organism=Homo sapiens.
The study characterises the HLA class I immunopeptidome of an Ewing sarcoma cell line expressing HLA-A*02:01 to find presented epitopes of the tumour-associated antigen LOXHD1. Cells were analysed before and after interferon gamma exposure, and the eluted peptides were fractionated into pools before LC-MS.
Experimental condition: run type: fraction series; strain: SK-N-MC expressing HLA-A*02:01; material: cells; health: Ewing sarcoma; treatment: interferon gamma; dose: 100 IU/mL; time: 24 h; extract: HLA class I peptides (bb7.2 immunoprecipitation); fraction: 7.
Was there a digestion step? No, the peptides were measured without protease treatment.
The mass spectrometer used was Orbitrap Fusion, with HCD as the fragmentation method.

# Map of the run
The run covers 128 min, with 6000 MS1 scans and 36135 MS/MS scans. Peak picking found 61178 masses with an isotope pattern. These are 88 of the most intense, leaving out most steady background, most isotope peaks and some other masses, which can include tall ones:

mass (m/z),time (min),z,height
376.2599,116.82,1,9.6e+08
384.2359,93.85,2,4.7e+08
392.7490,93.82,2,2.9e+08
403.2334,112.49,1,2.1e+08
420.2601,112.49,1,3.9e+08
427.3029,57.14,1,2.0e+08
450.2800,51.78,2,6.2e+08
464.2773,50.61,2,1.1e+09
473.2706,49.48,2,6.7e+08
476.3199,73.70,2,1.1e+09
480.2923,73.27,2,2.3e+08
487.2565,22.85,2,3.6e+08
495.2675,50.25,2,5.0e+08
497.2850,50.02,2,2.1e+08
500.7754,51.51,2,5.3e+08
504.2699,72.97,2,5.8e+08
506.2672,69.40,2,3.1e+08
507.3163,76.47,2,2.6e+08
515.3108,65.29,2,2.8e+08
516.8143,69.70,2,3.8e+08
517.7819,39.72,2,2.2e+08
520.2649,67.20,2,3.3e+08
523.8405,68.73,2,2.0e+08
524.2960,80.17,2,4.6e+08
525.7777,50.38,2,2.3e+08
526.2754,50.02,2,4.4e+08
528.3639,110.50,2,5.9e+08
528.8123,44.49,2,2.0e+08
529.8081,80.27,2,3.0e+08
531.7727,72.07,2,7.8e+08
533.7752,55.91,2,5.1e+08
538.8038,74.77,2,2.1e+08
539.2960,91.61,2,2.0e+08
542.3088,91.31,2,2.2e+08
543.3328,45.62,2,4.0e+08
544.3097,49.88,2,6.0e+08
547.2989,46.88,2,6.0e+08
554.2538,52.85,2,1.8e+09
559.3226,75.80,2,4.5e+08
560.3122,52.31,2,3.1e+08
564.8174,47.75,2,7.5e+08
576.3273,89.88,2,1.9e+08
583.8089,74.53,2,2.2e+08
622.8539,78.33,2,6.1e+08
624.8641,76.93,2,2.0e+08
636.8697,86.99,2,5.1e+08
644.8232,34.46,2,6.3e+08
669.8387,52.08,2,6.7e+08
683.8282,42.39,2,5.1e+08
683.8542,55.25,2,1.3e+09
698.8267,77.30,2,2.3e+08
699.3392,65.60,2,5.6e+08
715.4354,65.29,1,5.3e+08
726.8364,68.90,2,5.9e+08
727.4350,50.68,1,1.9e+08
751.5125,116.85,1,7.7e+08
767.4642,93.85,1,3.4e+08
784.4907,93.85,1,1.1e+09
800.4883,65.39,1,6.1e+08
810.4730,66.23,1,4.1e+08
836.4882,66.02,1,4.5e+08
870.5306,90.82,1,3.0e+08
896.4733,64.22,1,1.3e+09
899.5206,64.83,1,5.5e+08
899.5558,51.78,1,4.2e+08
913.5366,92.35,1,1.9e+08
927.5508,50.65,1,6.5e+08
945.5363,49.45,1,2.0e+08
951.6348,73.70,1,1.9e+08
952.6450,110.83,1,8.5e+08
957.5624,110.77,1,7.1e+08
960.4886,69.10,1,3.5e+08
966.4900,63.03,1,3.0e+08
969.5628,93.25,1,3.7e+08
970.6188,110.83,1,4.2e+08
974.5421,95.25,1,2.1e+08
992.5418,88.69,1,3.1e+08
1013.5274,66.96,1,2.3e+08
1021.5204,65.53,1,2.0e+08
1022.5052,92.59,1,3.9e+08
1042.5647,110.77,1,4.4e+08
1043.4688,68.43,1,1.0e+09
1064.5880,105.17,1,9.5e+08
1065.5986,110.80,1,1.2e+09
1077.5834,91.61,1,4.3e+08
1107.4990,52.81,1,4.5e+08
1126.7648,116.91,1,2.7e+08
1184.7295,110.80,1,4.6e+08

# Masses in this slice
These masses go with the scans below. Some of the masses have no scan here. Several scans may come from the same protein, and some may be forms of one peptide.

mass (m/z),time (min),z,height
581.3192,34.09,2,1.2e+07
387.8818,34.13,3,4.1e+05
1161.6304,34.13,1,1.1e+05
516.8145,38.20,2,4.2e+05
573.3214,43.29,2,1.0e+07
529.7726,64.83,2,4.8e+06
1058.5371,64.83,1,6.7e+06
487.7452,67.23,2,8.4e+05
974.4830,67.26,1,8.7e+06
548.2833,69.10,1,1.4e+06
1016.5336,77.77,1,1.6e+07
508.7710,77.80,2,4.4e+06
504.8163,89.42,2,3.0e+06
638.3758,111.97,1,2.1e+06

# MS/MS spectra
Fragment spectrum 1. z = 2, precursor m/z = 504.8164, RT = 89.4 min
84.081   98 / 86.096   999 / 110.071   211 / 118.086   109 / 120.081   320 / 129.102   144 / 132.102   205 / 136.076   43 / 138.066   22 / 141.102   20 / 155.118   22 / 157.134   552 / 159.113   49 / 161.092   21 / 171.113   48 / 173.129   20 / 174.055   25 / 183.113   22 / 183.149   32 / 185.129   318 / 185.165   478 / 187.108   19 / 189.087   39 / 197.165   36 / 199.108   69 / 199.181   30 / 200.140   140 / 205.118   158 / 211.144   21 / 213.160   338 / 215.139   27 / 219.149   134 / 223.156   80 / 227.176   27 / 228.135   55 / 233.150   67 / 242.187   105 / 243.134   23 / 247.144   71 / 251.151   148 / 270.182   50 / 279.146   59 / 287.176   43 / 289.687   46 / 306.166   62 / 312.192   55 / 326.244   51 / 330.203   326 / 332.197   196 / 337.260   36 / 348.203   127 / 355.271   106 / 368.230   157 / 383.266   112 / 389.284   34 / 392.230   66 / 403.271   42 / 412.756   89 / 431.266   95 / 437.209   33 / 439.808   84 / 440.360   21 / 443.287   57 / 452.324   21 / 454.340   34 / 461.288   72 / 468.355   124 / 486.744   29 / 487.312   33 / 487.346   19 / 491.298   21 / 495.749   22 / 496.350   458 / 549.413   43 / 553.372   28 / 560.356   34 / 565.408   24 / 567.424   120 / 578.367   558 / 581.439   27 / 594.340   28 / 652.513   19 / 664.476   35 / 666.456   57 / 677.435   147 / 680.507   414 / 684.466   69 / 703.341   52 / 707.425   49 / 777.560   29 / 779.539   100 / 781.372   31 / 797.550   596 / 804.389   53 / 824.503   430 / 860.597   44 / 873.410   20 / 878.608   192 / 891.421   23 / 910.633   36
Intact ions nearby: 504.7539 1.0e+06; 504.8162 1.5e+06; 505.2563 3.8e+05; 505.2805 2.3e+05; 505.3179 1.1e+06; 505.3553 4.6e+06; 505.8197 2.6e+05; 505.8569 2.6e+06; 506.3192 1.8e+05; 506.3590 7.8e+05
Best hit: AIFVPIHLV
P(correct): 99%
Protein: Uncharacterized protein C15orf39 (C15orf39, Q6ZRI6)
Peaks accounted for: 86.096 is imm(L/I) | 578.367 is y5+ | 157.134 is a2+ | 824.503 is y7+ | 120.081 is imm(F) | 185.129 is b2+ | 110.071 is imm(H) | 332.197 is b3+ | 368.230 is y3+ | 677.435 is y6+ | 348.203 is internal PIH | 118.086 is y1+ | 431.266 is b4+ | 412.756 is y7++ | 461.288 is internal PIHL | 289.687 is y5++ | 403.271 is a4+
Likely also present: VILKILPTL [z=2] - 132.102 is y1+ | 213.160 is b2+ | 233.150 is y2+ | 326.244 is b3+ | 330.203 is y3+ | 443.287 is y4+ | 454.340 is b4+ | 567.424 is b5+ | 680.507 is b6+ | 684.466 is y6+ | 777.560 is b7+ | 797.550 is y7+ | 878.608 is b8+ | 910.633 is y8+

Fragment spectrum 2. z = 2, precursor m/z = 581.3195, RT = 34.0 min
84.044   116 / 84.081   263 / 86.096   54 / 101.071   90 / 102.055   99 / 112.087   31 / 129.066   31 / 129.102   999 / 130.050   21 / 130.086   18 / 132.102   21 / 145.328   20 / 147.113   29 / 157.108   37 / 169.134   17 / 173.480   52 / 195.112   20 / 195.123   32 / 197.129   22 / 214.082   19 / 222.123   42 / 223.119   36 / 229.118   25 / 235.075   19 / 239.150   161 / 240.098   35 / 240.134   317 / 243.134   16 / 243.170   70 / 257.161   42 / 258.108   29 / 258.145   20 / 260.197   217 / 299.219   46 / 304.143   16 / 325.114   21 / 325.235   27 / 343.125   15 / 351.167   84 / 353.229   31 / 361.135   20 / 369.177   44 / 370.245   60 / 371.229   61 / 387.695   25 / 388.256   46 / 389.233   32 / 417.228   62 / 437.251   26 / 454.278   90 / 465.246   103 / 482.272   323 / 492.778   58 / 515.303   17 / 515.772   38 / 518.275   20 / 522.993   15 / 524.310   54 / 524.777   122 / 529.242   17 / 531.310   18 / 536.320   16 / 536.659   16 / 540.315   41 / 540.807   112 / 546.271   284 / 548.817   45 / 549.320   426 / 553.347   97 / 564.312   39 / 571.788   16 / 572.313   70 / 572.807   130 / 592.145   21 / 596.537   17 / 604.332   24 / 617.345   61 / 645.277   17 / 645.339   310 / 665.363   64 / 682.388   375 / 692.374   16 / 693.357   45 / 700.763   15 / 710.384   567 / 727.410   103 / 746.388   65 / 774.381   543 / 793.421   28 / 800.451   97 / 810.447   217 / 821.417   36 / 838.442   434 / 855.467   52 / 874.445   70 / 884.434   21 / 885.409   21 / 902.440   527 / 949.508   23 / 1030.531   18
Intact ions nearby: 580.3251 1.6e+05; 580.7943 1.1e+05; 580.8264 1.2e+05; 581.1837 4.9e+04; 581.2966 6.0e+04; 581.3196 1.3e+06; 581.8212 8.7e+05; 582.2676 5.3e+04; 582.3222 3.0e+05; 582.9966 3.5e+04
Best hit: RM(+15.99)IEVEQKL
P(correct): 99%
Protein: Ninein (NIN, Q8N4C6)
Peaks accounted for: 710.384 is b6-CH4SO+ | 774.381 is b6+ | 902.440 is b7+ | 838.442 is b7-CH4SO+ | 549.320 is prec-CH4SO++ | 482.272 is b4-CH4SO+ | 645.339 is b5+ | 546.271 is b4+ | 84.081 is imm(K-NH3) | 260.197 is y2+ | 572.807 is prec-NH3++ | 84.044 is imm(E-H2O) | 102.055 is imm(E) | 101.071 is imm(Q) | 572.313 is prec-H2O++ | 874.445 is a7+ | 243.170 is y2-NH3+ | 746.388 is a6+ | 417.228 is b3+ | 371.229 is y3-NH3+ | 617.345 is a5+ | 370.245 is y3-H2O+ | 86.096 is imm(L/I) | 388.256 is y3+ | 515.772 is b8++ | 389.233 is a3+ | 353.229 is b3-CH4SO+ | 112.087 is imm(R-NH3) | 387.695 is b6++ | 884.434 is b7-H2O+ | 885.409 is b7-NH3+ | 132.102 is y1+ | 518.275 is a4+ | 1030.531 is b8+ | 529.242 is b4-NH3+ | 304.143 is b2+

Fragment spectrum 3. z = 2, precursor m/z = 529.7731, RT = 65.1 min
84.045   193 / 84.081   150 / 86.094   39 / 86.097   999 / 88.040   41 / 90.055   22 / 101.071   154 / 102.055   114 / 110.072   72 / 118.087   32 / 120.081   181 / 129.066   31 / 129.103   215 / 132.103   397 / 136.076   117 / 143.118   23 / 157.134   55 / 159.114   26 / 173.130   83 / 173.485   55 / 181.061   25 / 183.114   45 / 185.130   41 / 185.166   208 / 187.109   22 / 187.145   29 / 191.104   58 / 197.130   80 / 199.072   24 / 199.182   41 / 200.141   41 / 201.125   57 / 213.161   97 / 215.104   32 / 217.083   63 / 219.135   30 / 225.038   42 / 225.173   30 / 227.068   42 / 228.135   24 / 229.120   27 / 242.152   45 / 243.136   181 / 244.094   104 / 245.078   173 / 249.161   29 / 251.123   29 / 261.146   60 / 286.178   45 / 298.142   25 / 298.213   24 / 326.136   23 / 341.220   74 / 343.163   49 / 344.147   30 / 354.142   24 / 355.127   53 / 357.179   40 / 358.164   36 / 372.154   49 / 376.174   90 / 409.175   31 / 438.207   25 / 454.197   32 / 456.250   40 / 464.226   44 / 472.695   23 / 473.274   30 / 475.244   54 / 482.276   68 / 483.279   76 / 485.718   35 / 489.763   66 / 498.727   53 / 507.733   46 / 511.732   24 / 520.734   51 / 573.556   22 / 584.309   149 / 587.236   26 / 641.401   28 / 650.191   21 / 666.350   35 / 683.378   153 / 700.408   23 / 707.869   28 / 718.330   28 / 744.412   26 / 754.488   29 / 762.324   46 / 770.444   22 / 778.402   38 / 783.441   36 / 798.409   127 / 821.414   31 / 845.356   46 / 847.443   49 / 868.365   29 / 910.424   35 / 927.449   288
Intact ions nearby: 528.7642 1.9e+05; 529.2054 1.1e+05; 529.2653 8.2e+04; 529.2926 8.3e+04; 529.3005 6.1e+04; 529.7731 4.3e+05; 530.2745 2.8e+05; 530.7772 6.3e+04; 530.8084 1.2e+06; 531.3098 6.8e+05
Best hit: VLQDQVDEL
P(correct): 99%
Protein: Ninein (NIN, Q8N4C6)
Peaks accounted for: 86.097 is imm(L/I) | 132.103 is y1+ | 927.449 is b8+ | 185.166 is a2+ | 84.045 is imm(E-H2O) | 243.136 is y2-H2O+ | 245.078 is internal DE | 101.071 is imm(Q) | 683.378 is b6+ | 584.309 is b5+ | 798.409 is b7+ | 102.055 is imm(E) | 244.094 is internal QD | 213.161 is b2+ | 376.174 is y3+ | 341.220 is b3+ | 217.083 is internal DE-CO | 261.146 is y2+ | 475.244 is y4+ | 343.163 is internal DQV | 372.154 is internal QDQ | 242.152 is internal LQ | 227.068 is internal DE-H2O | 88.040 is imm(D) | 200.141 is internal QV-CO | 456.250 is b4+ | 357.179 is internal LQD | 358.164 is y3-H2O+ | 910.424 is b8-NH3+ | 666.350 is b6-NH3+ | 215.104 is internal VD | 344.147 is internal VDE | 718.330 is y6+ | 228.135 is internal QV | 326.136 is internal VDE-H2O | 187.109 is internal VD-CO

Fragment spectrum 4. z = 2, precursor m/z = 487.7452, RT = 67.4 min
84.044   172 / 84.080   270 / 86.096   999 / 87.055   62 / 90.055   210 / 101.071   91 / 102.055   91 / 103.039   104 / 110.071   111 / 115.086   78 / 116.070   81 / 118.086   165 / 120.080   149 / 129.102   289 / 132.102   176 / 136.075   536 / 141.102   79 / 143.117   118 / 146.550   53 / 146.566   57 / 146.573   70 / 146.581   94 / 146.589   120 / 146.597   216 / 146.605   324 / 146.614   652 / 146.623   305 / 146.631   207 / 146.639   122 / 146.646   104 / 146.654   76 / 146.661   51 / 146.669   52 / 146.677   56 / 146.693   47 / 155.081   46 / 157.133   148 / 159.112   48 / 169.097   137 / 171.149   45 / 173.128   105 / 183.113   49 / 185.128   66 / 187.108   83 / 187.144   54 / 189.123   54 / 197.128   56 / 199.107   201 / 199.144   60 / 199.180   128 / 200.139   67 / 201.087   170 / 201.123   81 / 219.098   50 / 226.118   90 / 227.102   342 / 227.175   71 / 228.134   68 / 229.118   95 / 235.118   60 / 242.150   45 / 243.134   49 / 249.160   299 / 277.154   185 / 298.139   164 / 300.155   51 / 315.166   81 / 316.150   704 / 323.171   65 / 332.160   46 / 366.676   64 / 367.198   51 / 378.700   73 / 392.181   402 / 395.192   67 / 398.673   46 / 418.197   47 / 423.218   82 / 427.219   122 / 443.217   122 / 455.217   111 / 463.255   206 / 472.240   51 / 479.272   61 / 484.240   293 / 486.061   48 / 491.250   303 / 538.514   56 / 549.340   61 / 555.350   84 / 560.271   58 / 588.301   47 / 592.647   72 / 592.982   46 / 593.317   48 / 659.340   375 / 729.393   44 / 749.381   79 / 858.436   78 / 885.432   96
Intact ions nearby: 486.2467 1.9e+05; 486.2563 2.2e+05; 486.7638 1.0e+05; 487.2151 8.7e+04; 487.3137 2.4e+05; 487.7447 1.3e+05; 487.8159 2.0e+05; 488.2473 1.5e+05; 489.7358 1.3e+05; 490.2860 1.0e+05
Best hit: YLDVPAPEA
P(correct): 98%
Protein: Uncharacterized protein C15orf39 (C15orf39, Q6ZRI6)
Peaks accounted for: 86.096 is imm(L/I) | 316.150 is y3+ | 136.075 is imm(Y) | 392.181 is b3+ | 659.340 is b6+ | 491.250 is b4+ | 249.160 is a2+ | 484.240 is y5+ | 90.055 is y1+ | 463.255 is a4+ | 277.154 is b2+ | 84.044 is imm(E-H2O) | 201.087 is y2-H2O+ | 298.139 is y3-H2O+ | 885.432 is b8+ | 102.055 is imm(E) | 395.192 is internal PAPE | 219.098 is y2+ | 588.301 is b5+

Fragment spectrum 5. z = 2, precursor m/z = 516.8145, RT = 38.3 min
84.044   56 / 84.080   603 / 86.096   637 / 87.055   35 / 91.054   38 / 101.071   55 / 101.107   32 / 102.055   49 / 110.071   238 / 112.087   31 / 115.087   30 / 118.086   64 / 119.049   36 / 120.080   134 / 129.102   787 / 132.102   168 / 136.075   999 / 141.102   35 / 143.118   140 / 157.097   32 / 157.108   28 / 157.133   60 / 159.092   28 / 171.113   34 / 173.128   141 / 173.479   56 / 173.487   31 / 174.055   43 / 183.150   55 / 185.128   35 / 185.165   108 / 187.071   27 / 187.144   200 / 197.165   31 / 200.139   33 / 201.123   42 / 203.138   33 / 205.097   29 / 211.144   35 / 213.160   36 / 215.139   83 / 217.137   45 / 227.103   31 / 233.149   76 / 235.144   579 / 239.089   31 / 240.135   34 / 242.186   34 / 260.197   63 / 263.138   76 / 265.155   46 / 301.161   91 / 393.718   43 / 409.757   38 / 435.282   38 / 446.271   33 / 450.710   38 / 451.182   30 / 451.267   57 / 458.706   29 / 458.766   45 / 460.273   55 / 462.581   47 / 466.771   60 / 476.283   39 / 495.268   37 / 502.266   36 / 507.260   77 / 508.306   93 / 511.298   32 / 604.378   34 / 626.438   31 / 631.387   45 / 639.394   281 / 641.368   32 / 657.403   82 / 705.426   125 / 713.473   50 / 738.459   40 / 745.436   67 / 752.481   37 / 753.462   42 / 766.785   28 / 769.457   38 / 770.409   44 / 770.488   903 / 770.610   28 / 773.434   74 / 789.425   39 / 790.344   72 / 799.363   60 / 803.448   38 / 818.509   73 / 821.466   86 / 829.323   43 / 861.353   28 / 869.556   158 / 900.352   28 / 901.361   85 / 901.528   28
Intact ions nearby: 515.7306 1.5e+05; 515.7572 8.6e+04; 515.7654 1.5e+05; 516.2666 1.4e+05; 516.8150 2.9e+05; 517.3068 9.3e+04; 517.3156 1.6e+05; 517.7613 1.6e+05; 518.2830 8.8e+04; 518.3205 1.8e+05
Best hit: YVGSRPIKL
P(correct): 99%
Protein: RNA-binding protein 42 (RBM42, Q9BTD8)
Peaks accounted for: 136.075 is imm(Y) | 770.488 is y7+ | 129.102 is internal VG-CO | 86.096 is imm(L/I) | 84.080 is imm(K-NH3) | 235.144 is a2+ | 132.102 is y1+ | 869.556 is y8+ | 508.306 is prec-NH3++ | 301.161 is internal GSR | 263.138 is b2+ | 773.434 is b7+ | 745.436 is a7+ | 260.197 is y2+ | 451.267 is b8++ | 183.150 is internal PI-CO | 713.473 is y6+ | 753.462 is y7-NH3+ | 435.282 is y8++ | 752.481 is y7-H2O+ | 211.144 is internal PI | 242.186 is y2-H2O+ | 101.107 is imm(K) | 157.097 is internal VG | 626.438 is y5+ | 112.087 is imm(R-NH3) | 901.528 is b8+

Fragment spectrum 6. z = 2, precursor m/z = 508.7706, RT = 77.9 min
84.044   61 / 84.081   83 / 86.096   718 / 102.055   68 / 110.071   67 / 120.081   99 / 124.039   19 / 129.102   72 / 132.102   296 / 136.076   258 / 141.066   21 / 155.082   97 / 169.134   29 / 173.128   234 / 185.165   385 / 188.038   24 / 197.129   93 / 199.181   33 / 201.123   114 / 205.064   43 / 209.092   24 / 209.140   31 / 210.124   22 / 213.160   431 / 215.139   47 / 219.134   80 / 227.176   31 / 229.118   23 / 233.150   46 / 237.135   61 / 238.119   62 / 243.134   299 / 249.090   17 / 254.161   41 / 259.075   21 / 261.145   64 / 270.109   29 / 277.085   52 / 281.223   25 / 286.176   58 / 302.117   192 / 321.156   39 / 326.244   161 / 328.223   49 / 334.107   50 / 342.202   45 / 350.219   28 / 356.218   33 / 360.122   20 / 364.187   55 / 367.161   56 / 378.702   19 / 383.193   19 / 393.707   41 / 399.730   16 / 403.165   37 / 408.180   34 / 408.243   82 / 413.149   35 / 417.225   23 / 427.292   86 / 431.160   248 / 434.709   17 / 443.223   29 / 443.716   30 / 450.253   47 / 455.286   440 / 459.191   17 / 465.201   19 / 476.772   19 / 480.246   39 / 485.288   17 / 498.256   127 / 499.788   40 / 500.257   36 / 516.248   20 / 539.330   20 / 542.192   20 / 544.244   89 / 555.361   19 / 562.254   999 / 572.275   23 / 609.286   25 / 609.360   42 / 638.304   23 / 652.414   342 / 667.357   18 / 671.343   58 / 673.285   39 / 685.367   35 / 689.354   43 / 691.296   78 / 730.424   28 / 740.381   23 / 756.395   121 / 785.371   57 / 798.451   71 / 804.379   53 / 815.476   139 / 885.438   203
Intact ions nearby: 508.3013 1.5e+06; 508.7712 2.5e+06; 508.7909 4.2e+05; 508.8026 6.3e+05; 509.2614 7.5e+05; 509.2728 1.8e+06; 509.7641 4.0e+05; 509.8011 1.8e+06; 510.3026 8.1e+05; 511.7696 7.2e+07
Best hit: VLLEPGM(+15.99)EL
P(correct): 99%
Protein: Apolipoprotein L1 (APOL1, O14791)
Peaks accounted for: 562.254 is y5+ | 86.096 is imm(L/I) | 455.286 is b4+ | 213.160 is b2+ | 185.165 is a2+ | 243.134 is y2-H2O+ | 132.102 is y1+ | 431.160 is internal EPGM(+15.99) | 885.438 is b8+ | 302.117 is internal PGM(+15.99) | 326.244 is b3+ | 498.256 is y5-CH4SO+ | 756.395 is b7+ | 155.082 is internal PG | 544.244 is y5-H2O+ | 427.292 is a4+ | 691.296 is y6+ | 102.055 is imm(E) | 261.145 is y2+ | 84.044 is imm(E-H2O) | 804.379 is y7+ | 277.085 is internal M(+15.99)E | 334.107 is internal GM(+15.99)E | 205.064 is internal GM(+15.99) | 609.360 is b6+ | 673.285 is y6-H2O+ | 500.257 is prec-NH3++ | 408.180 is y3+ | 356.218 is internal LLE | 199.181 is internal LL-CO | 227.176 is internal LL | 740.381 is y7-CH4SO+ | 259.075 is internal M(+15.99)E-H2O | 476.772 is prec-CH4SO++ | 465.201 is y4+ | 249.090 is internal M(+15.99)E-CO

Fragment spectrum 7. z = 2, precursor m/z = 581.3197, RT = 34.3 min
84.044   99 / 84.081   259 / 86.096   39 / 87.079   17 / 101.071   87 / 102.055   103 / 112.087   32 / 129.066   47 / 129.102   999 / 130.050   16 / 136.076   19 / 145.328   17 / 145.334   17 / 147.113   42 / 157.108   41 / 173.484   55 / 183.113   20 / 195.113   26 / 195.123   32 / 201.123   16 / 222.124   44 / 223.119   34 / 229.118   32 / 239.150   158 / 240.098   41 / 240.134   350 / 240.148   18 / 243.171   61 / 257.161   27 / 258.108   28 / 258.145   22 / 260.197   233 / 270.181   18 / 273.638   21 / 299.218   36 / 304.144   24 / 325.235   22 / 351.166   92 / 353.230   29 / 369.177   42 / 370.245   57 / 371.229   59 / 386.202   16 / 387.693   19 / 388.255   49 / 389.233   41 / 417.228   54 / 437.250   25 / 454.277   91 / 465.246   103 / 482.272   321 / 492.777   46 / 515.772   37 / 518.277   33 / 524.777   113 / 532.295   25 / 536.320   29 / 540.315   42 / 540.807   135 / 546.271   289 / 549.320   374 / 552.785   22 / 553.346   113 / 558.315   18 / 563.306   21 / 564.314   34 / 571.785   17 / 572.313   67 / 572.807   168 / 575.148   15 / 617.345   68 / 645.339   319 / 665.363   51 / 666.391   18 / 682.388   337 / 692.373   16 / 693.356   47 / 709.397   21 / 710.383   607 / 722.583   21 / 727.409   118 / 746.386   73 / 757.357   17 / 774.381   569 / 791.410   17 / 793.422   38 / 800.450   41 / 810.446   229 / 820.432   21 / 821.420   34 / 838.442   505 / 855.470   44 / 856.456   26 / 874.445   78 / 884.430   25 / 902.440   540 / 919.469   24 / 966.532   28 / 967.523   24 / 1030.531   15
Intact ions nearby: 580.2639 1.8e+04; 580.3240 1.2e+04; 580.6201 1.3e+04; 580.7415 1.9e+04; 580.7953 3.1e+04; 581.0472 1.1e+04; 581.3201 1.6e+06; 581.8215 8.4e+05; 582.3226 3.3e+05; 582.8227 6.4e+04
The same precursor as scan 2 and at about the same time. Shared peaks include that scan's b5+, b6+, b6++, b7+, b8+, b8++, y2+ and y3+.
Best hit: RM(+15.99)IEVEQKL
P(correct): 99%
Protein: Ninein (NIN, Q8N4C6)
Peaks accounted for: 710.383 is b6-CH4SO+ | 774.381 is b6+ | 902.440 is b7+ | 838.442 is b7-CH4SO+ | 549.320 is prec-CH4SO++ | 482.272 is b4-CH4SO+ | 645.339 is b5+ | 546.271 is b4+ | 84.081 is imm(K-NH3) | 260.197 is y2+ | 572.807 is prec-NH3++ | 102.055 is imm(E) | 84.044 is imm(E-H2O) | 101.071 is imm(Q) | 874.445 is a7+ | 746.386 is a6+ | 617.345 is a5+ | 572.313 is prec-H2O++ | 243.171 is y2-NH3+ | 371.229 is y3-NH3+ | 370.245 is y3-H2O+ | 417.228 is b3+ | 388.255 is y3+ | 389.233 is a3+ | 86.096 is imm(L/I) | 515.772 is b8++ | 518.277 is a4+ | 112.087 is imm(R-NH3) | 353.230 is b3-CH4SO+ | 966.532 is b8-CH4SO+ | 884.430 is b7-H2O+ | 304.144 is b2+ | 273.638 is b4++ | 387.693 is b6++ | 240.148 is b2-CH4SO+ | 757.357 is b6-NH3+ | 386.202 is internal EQK | 1030.531 is b8+

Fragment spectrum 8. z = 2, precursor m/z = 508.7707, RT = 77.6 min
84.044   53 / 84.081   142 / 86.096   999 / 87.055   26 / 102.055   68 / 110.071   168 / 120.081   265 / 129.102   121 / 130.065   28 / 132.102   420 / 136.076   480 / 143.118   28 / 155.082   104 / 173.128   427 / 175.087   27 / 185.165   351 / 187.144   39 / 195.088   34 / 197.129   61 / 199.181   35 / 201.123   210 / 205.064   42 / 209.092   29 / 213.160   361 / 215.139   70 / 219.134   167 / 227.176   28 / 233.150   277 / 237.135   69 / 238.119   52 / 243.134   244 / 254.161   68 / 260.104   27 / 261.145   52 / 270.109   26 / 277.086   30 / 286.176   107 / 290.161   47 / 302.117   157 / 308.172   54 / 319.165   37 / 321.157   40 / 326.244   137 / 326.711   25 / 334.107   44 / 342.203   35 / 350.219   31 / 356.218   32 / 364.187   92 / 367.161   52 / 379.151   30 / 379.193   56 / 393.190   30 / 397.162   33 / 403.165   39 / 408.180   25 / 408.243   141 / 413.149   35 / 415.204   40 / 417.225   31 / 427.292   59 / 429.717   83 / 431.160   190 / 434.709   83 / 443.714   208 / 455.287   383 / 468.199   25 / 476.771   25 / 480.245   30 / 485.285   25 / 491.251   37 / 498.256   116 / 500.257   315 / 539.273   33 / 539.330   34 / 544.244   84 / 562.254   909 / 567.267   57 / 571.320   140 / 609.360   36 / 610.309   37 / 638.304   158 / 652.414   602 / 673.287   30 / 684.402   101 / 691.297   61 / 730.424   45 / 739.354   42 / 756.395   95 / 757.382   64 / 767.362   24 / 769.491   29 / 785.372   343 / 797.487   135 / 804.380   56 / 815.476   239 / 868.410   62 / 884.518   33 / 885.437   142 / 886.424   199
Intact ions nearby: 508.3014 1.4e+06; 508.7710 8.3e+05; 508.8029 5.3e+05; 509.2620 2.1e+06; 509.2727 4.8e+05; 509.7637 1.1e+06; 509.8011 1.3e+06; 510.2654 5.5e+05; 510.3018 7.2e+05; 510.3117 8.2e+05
The same precursor as scan 6 and at about the same time. The peaks in common include scan 6's b7+, b8+, y1+, y2+, y3+, y5+, y6+ and y7+.
Best hit: VLLEPGM(+15.99)EL
P(correct): 99%
Protein: Apolipoprotein L1 (APOL1, O14791)
Peaks accounted for: 86.096 is imm(L/I) | 562.254 is y5+ | 132.102 is y1+ | 455.287 is b4+ | 213.160 is b2+ | 185.165 is a2+ | 500.257 is prec-NH3++ | 243.134 is y2-H2O+ | 431.160 is internal EPGM(+15.99) | 302.117 is internal PGM(+15.99) | 885.437 is b8+ | 326.244 is b3+ | 498.256 is y5-CH4SO+ | 756.395 is b7+ | 544.244 is y5-H2O+ | 102.055 is imm(E) | 691.297 is y6+ | 427.292 is a4+ | 804.380 is y7+ | 84.044 is imm(E-H2O) | 261.145 is y2+ | 334.107 is internal GM(+15.99)E | 609.360 is b6+ | 356.218 is internal LLE | 673.287 is y6-H2O+ | 476.771 is prec-CH4SO++ | 408.180 is y3+

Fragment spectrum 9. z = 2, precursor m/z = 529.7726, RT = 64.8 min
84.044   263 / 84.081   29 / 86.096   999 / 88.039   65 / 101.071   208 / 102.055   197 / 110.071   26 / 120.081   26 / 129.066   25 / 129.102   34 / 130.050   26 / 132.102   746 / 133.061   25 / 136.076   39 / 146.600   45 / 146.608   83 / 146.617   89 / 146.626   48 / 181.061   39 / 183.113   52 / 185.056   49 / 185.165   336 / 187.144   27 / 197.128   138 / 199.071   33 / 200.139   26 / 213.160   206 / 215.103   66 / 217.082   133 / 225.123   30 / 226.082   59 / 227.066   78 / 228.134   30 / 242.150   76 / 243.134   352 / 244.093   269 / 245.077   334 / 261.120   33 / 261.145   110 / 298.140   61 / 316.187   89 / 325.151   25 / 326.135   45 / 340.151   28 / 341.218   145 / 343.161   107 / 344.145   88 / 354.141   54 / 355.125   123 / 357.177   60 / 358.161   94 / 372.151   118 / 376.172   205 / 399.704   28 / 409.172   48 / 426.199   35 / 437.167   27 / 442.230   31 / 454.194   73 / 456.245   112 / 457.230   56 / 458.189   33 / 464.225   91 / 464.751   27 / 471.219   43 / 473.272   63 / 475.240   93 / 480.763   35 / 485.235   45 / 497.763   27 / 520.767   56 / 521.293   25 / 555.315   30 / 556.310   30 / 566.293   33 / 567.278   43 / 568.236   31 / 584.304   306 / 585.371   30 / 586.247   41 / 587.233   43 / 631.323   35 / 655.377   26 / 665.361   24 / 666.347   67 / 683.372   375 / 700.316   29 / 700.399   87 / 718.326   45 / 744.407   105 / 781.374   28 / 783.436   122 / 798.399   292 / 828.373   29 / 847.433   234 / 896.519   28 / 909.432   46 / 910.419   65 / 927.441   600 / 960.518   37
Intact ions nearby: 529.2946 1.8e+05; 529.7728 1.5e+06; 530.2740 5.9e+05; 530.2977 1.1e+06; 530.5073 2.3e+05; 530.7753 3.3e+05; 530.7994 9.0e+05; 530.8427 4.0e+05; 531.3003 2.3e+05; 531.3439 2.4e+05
Same precursor as scan 3 and at about the same time. The peaks in common include that scan's b6+, b7+, b8+, y1+, y2+, y3+, y4+ and y6+.
Best hit: VLQDQVDEL
P(correct): 99%
Protein: Ninein (NIN, Q8N4C6)
Peaks accounted for: 86.096 is imm(L/I) | 132.102 is y1+ | 927.441 is b8+ | 683.372 is b6+ | 243.134 is y2-H2O+ | 185.165 is a2+ | 245.077 is internal DE | 584.304 is b5+ | 798.399 is b7+ | 244.093 is internal QD | 84.044 is imm(E-H2O) | 101.071 is imm(Q) | 213.160 is b2+ | 376.172 is y3+ | 102.055 is imm(E) | 341.218 is b3+ | 217.082 is internal DE-CO | 372.151 is internal QDQ | 456.245 is b4+ | 261.145 is y2+ | 343.161 is internal DQV | 358.161 is y3-H2O+ | 475.240 is y4+ | 344.145 is internal VDE | 227.066 is internal DE-H2O | 242.150 is internal LQ | 666.347 is b6-NH3+ | 215.103 is internal VD | 88.039 is imm(D) | 910.419 is b8-NH3+ | 357.177 is internal LQD | 520.767 is prec-H2O++ | 457.230 is y4-H2O+ | 909.432 is b8-H2O+ | 485.235 is internal LQDQ | 718.326 is y6+ | 326.135 is internal VDE-H2O | 471.219 is internal QDQV | 567.278 is b5-NH3+ | 458.189 is internal DQVD | 566.293 is b5-H2O+ | 228.134 is internal QV | 556.310 is a5+ | 828.373 is y7-H2O+ | 700.316 is y6-H2O+ | 781.374 is b7-NH3+ | 200.139 is internal QV-CO | 655.377 is a6+ | 665.361 is b6-H2O+
Likely also present: VLM(+15.99)DRLPSL [z=2] - 316.187 is y3+ | 585.371 is y5+ | 631.323 is b5+ | 700.399 is y6+ | 744.407 is b6+ | 847.433 is y7+ | 960.518 is y8+

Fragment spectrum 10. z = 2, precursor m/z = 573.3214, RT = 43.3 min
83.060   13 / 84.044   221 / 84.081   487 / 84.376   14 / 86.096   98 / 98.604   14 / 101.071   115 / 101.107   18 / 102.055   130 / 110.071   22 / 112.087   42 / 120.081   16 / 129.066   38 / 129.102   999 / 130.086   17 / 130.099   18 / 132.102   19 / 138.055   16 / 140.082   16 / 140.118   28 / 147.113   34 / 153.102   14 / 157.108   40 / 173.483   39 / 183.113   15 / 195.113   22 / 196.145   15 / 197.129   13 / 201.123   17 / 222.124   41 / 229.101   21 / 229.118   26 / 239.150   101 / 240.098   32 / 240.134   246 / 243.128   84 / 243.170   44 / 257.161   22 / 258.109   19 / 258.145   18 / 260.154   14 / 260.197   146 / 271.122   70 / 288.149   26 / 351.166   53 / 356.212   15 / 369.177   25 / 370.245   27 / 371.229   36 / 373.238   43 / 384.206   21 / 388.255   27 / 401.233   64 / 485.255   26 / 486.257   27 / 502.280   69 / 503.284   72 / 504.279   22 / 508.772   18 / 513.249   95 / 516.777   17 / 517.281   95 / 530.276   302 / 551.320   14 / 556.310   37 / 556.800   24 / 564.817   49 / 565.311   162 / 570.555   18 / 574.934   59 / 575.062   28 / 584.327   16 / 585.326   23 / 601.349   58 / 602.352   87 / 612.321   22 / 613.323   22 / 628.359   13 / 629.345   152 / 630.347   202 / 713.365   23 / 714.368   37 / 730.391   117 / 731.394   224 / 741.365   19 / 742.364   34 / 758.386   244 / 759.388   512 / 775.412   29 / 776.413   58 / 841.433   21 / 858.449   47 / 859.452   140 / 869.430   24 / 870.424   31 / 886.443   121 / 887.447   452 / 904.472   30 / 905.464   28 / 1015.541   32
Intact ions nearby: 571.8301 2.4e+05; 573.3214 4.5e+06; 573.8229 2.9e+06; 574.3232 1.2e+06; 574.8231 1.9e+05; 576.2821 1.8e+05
Relative to scan 2, this peptide measures about 16.00 Da lighter. Shared peaks include that scan's y1+, y2+ and y3+. Shifted by that mass: scan 2's b2+ to 288.149, b3+ to 401.233, b4+ to 530.276, b5+ to 629.345, b6+ to 758.386.
Best hit: RMIEVEQKL
P(correct): 99%
Protein: Ninein (NIN, Q8N4C6)
Peaks accounted for: 84.081 is imm(K-NH3) | 530.276 is b4+ | 758.386 is b6+ | 84.044 is imm(E-H2O) | 629.345 is b5+ | 260.197 is y2+ | 102.055 is imm(E) | 886.443 is b7+ | 730.391 is a6+ | 101.071 is imm(Q) | 86.096 is imm(L/I) | 513.249 is b4-NH3+ | 271.122 is b2-NH3+ | 502.280 is a4+ | 401.233 is b3+ | 601.349 is a5+ | 858.449 is a7+ | 243.170 is y2-NH3+ | 373.238 is a3+ | 112.087 is imm(R-NH3) | 371.229 is y3-NH3+ | 370.245 is y3-H2O+ | 388.255 is y3+ | 288.149 is b2+ | 612.321 is b5-NH3+ | 384.206 is b3-NH3+ | 741.365 is b6-NH3+ | 132.102 is y1+ | 101.107 is imm(K) | 260.154 is a2+

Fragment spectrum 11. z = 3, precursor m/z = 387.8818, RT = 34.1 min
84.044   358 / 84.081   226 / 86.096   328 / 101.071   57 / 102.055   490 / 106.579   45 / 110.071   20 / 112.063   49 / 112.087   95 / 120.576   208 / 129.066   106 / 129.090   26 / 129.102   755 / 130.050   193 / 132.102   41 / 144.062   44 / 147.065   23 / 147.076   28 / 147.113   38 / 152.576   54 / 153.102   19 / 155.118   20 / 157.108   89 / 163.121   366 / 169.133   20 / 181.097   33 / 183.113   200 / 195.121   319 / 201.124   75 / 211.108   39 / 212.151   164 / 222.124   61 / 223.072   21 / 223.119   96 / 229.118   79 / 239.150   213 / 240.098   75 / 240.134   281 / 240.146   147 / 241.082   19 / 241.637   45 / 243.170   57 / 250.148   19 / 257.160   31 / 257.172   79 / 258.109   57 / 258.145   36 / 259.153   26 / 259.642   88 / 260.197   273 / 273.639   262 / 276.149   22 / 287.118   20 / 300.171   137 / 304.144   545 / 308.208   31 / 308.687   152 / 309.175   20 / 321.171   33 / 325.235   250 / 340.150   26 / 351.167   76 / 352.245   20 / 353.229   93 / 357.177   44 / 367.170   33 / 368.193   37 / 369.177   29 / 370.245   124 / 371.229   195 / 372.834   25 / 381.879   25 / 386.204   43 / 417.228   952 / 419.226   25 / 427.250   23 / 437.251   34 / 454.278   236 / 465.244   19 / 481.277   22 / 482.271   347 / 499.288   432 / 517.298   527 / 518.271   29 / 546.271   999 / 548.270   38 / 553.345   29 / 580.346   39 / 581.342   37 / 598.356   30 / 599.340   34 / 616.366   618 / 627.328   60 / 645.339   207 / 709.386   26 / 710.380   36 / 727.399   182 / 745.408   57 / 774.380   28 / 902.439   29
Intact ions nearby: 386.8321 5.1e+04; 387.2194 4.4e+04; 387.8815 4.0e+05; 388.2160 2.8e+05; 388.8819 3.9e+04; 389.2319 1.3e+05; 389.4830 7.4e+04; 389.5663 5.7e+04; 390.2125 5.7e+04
Same neutral mass as scan 2, in a different charge state and at about the same time. The peaks in common include scan 2's b2+, b3+, b4+, b5+, b6+, b7+, y1+ and y2+.
Best hit: RM(+15.99)IEVEQKL
P(correct): 99%
Protein: Ninein (NIN, Q8N4C6)
Peaks accounted for: 546.271 is b4+ | 417.228 is b3+ | 616.366 is y5+ | 304.144 is b2+ | 517.298 is y4+ | 102.055 is imm(E) | 499.288 is y4-H2O+ | 84.044 is imm(E-H2O) | 482.271 is b4-CH4SO+ | 86.096 is imm(L/I) | 260.197 is y2+ | 273.639 is b4++ | 84.081 is imm(K-NH3) | 645.339 is b5+ | 371.229 is y3-NH3+ | 727.399 is y6-H2O+ | 308.687 is y5++ | 240.146 is b2-CH4SO+ | 300.171 is y5-NH3++ | 370.245 is y3-H2O+ | 112.087 is imm(R-NH3) | 353.229 is b3-CH4SO+ | 229.118 is internal EV | 240.098 is internal EQ-H2O | 201.124 is internal EV-CO | 627.328 is b5-H2O+ | 258.109 is internal EQ | 745.408 is y6+ | 101.071 is imm(Q) | 243.170 is y2-NH3+ | 152.576 is b2++ | 357.177 is internal VEQ | 144.062 is b2-NH3++ | 386.204 is internal EQK | 132.102 is y1+ | 211.108 is internal EV-H2O | 581.342 is b5-CH4SO+ | 368.193 is internal EQK-H2O | 710.380 is b6-CH4SO+ | 599.340 is y5-NH3+ | 257.160 is internal QK | 598.356 is y5-H2O+ | 902.439 is b7+ | 774.380 is b6+ | 259.153 is y4++ | 381.879 is prec-H2O+++ | 276.149 is a2+ | 287.118 is b2-NH3+ | 250.148 is y4-H2O++

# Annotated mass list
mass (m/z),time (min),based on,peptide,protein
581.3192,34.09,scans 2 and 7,RM(+15.99)IEVEQKL,NIN
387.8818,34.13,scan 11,RM(+15.99)IEVEQKL,NIN
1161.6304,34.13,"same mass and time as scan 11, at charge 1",RM(+15.99)IEVEQKL,NIN
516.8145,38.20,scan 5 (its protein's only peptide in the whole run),YVGSRPIKL,RBM42 (rests on one peptide)
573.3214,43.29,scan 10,RMIEVEQKL,NIN
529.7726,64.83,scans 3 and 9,VLQDQVDEL,NIN
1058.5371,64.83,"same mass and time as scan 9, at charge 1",VLQDQVDEL,NIN
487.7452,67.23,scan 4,YLDVPAPEA,C15orf39
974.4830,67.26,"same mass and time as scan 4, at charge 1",YLDVPAPEA,C15orf39
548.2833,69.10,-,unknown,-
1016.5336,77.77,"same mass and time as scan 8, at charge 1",VLLEPGM(+15.99)EL,APOL1
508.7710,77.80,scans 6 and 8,VLLEPGM(+15.99)EL,APOL1
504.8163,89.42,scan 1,AIFVPIHLV,C15orf39
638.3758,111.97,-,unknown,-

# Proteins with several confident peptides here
- Scans 1 and 4: 2 peptides of Uncharacterized protein C15orf39 (C15orf39, Q6ZRI6). These scans cover residues 515-523 and 841-849 of its 1047 residues.
- Scans 2, 3, 7, 9, 10 and 11: 2 peptides of Ninein (NIN, Q8N4C6). These scans cover residues 546-554 and 2039-2047 of its 2090 residues.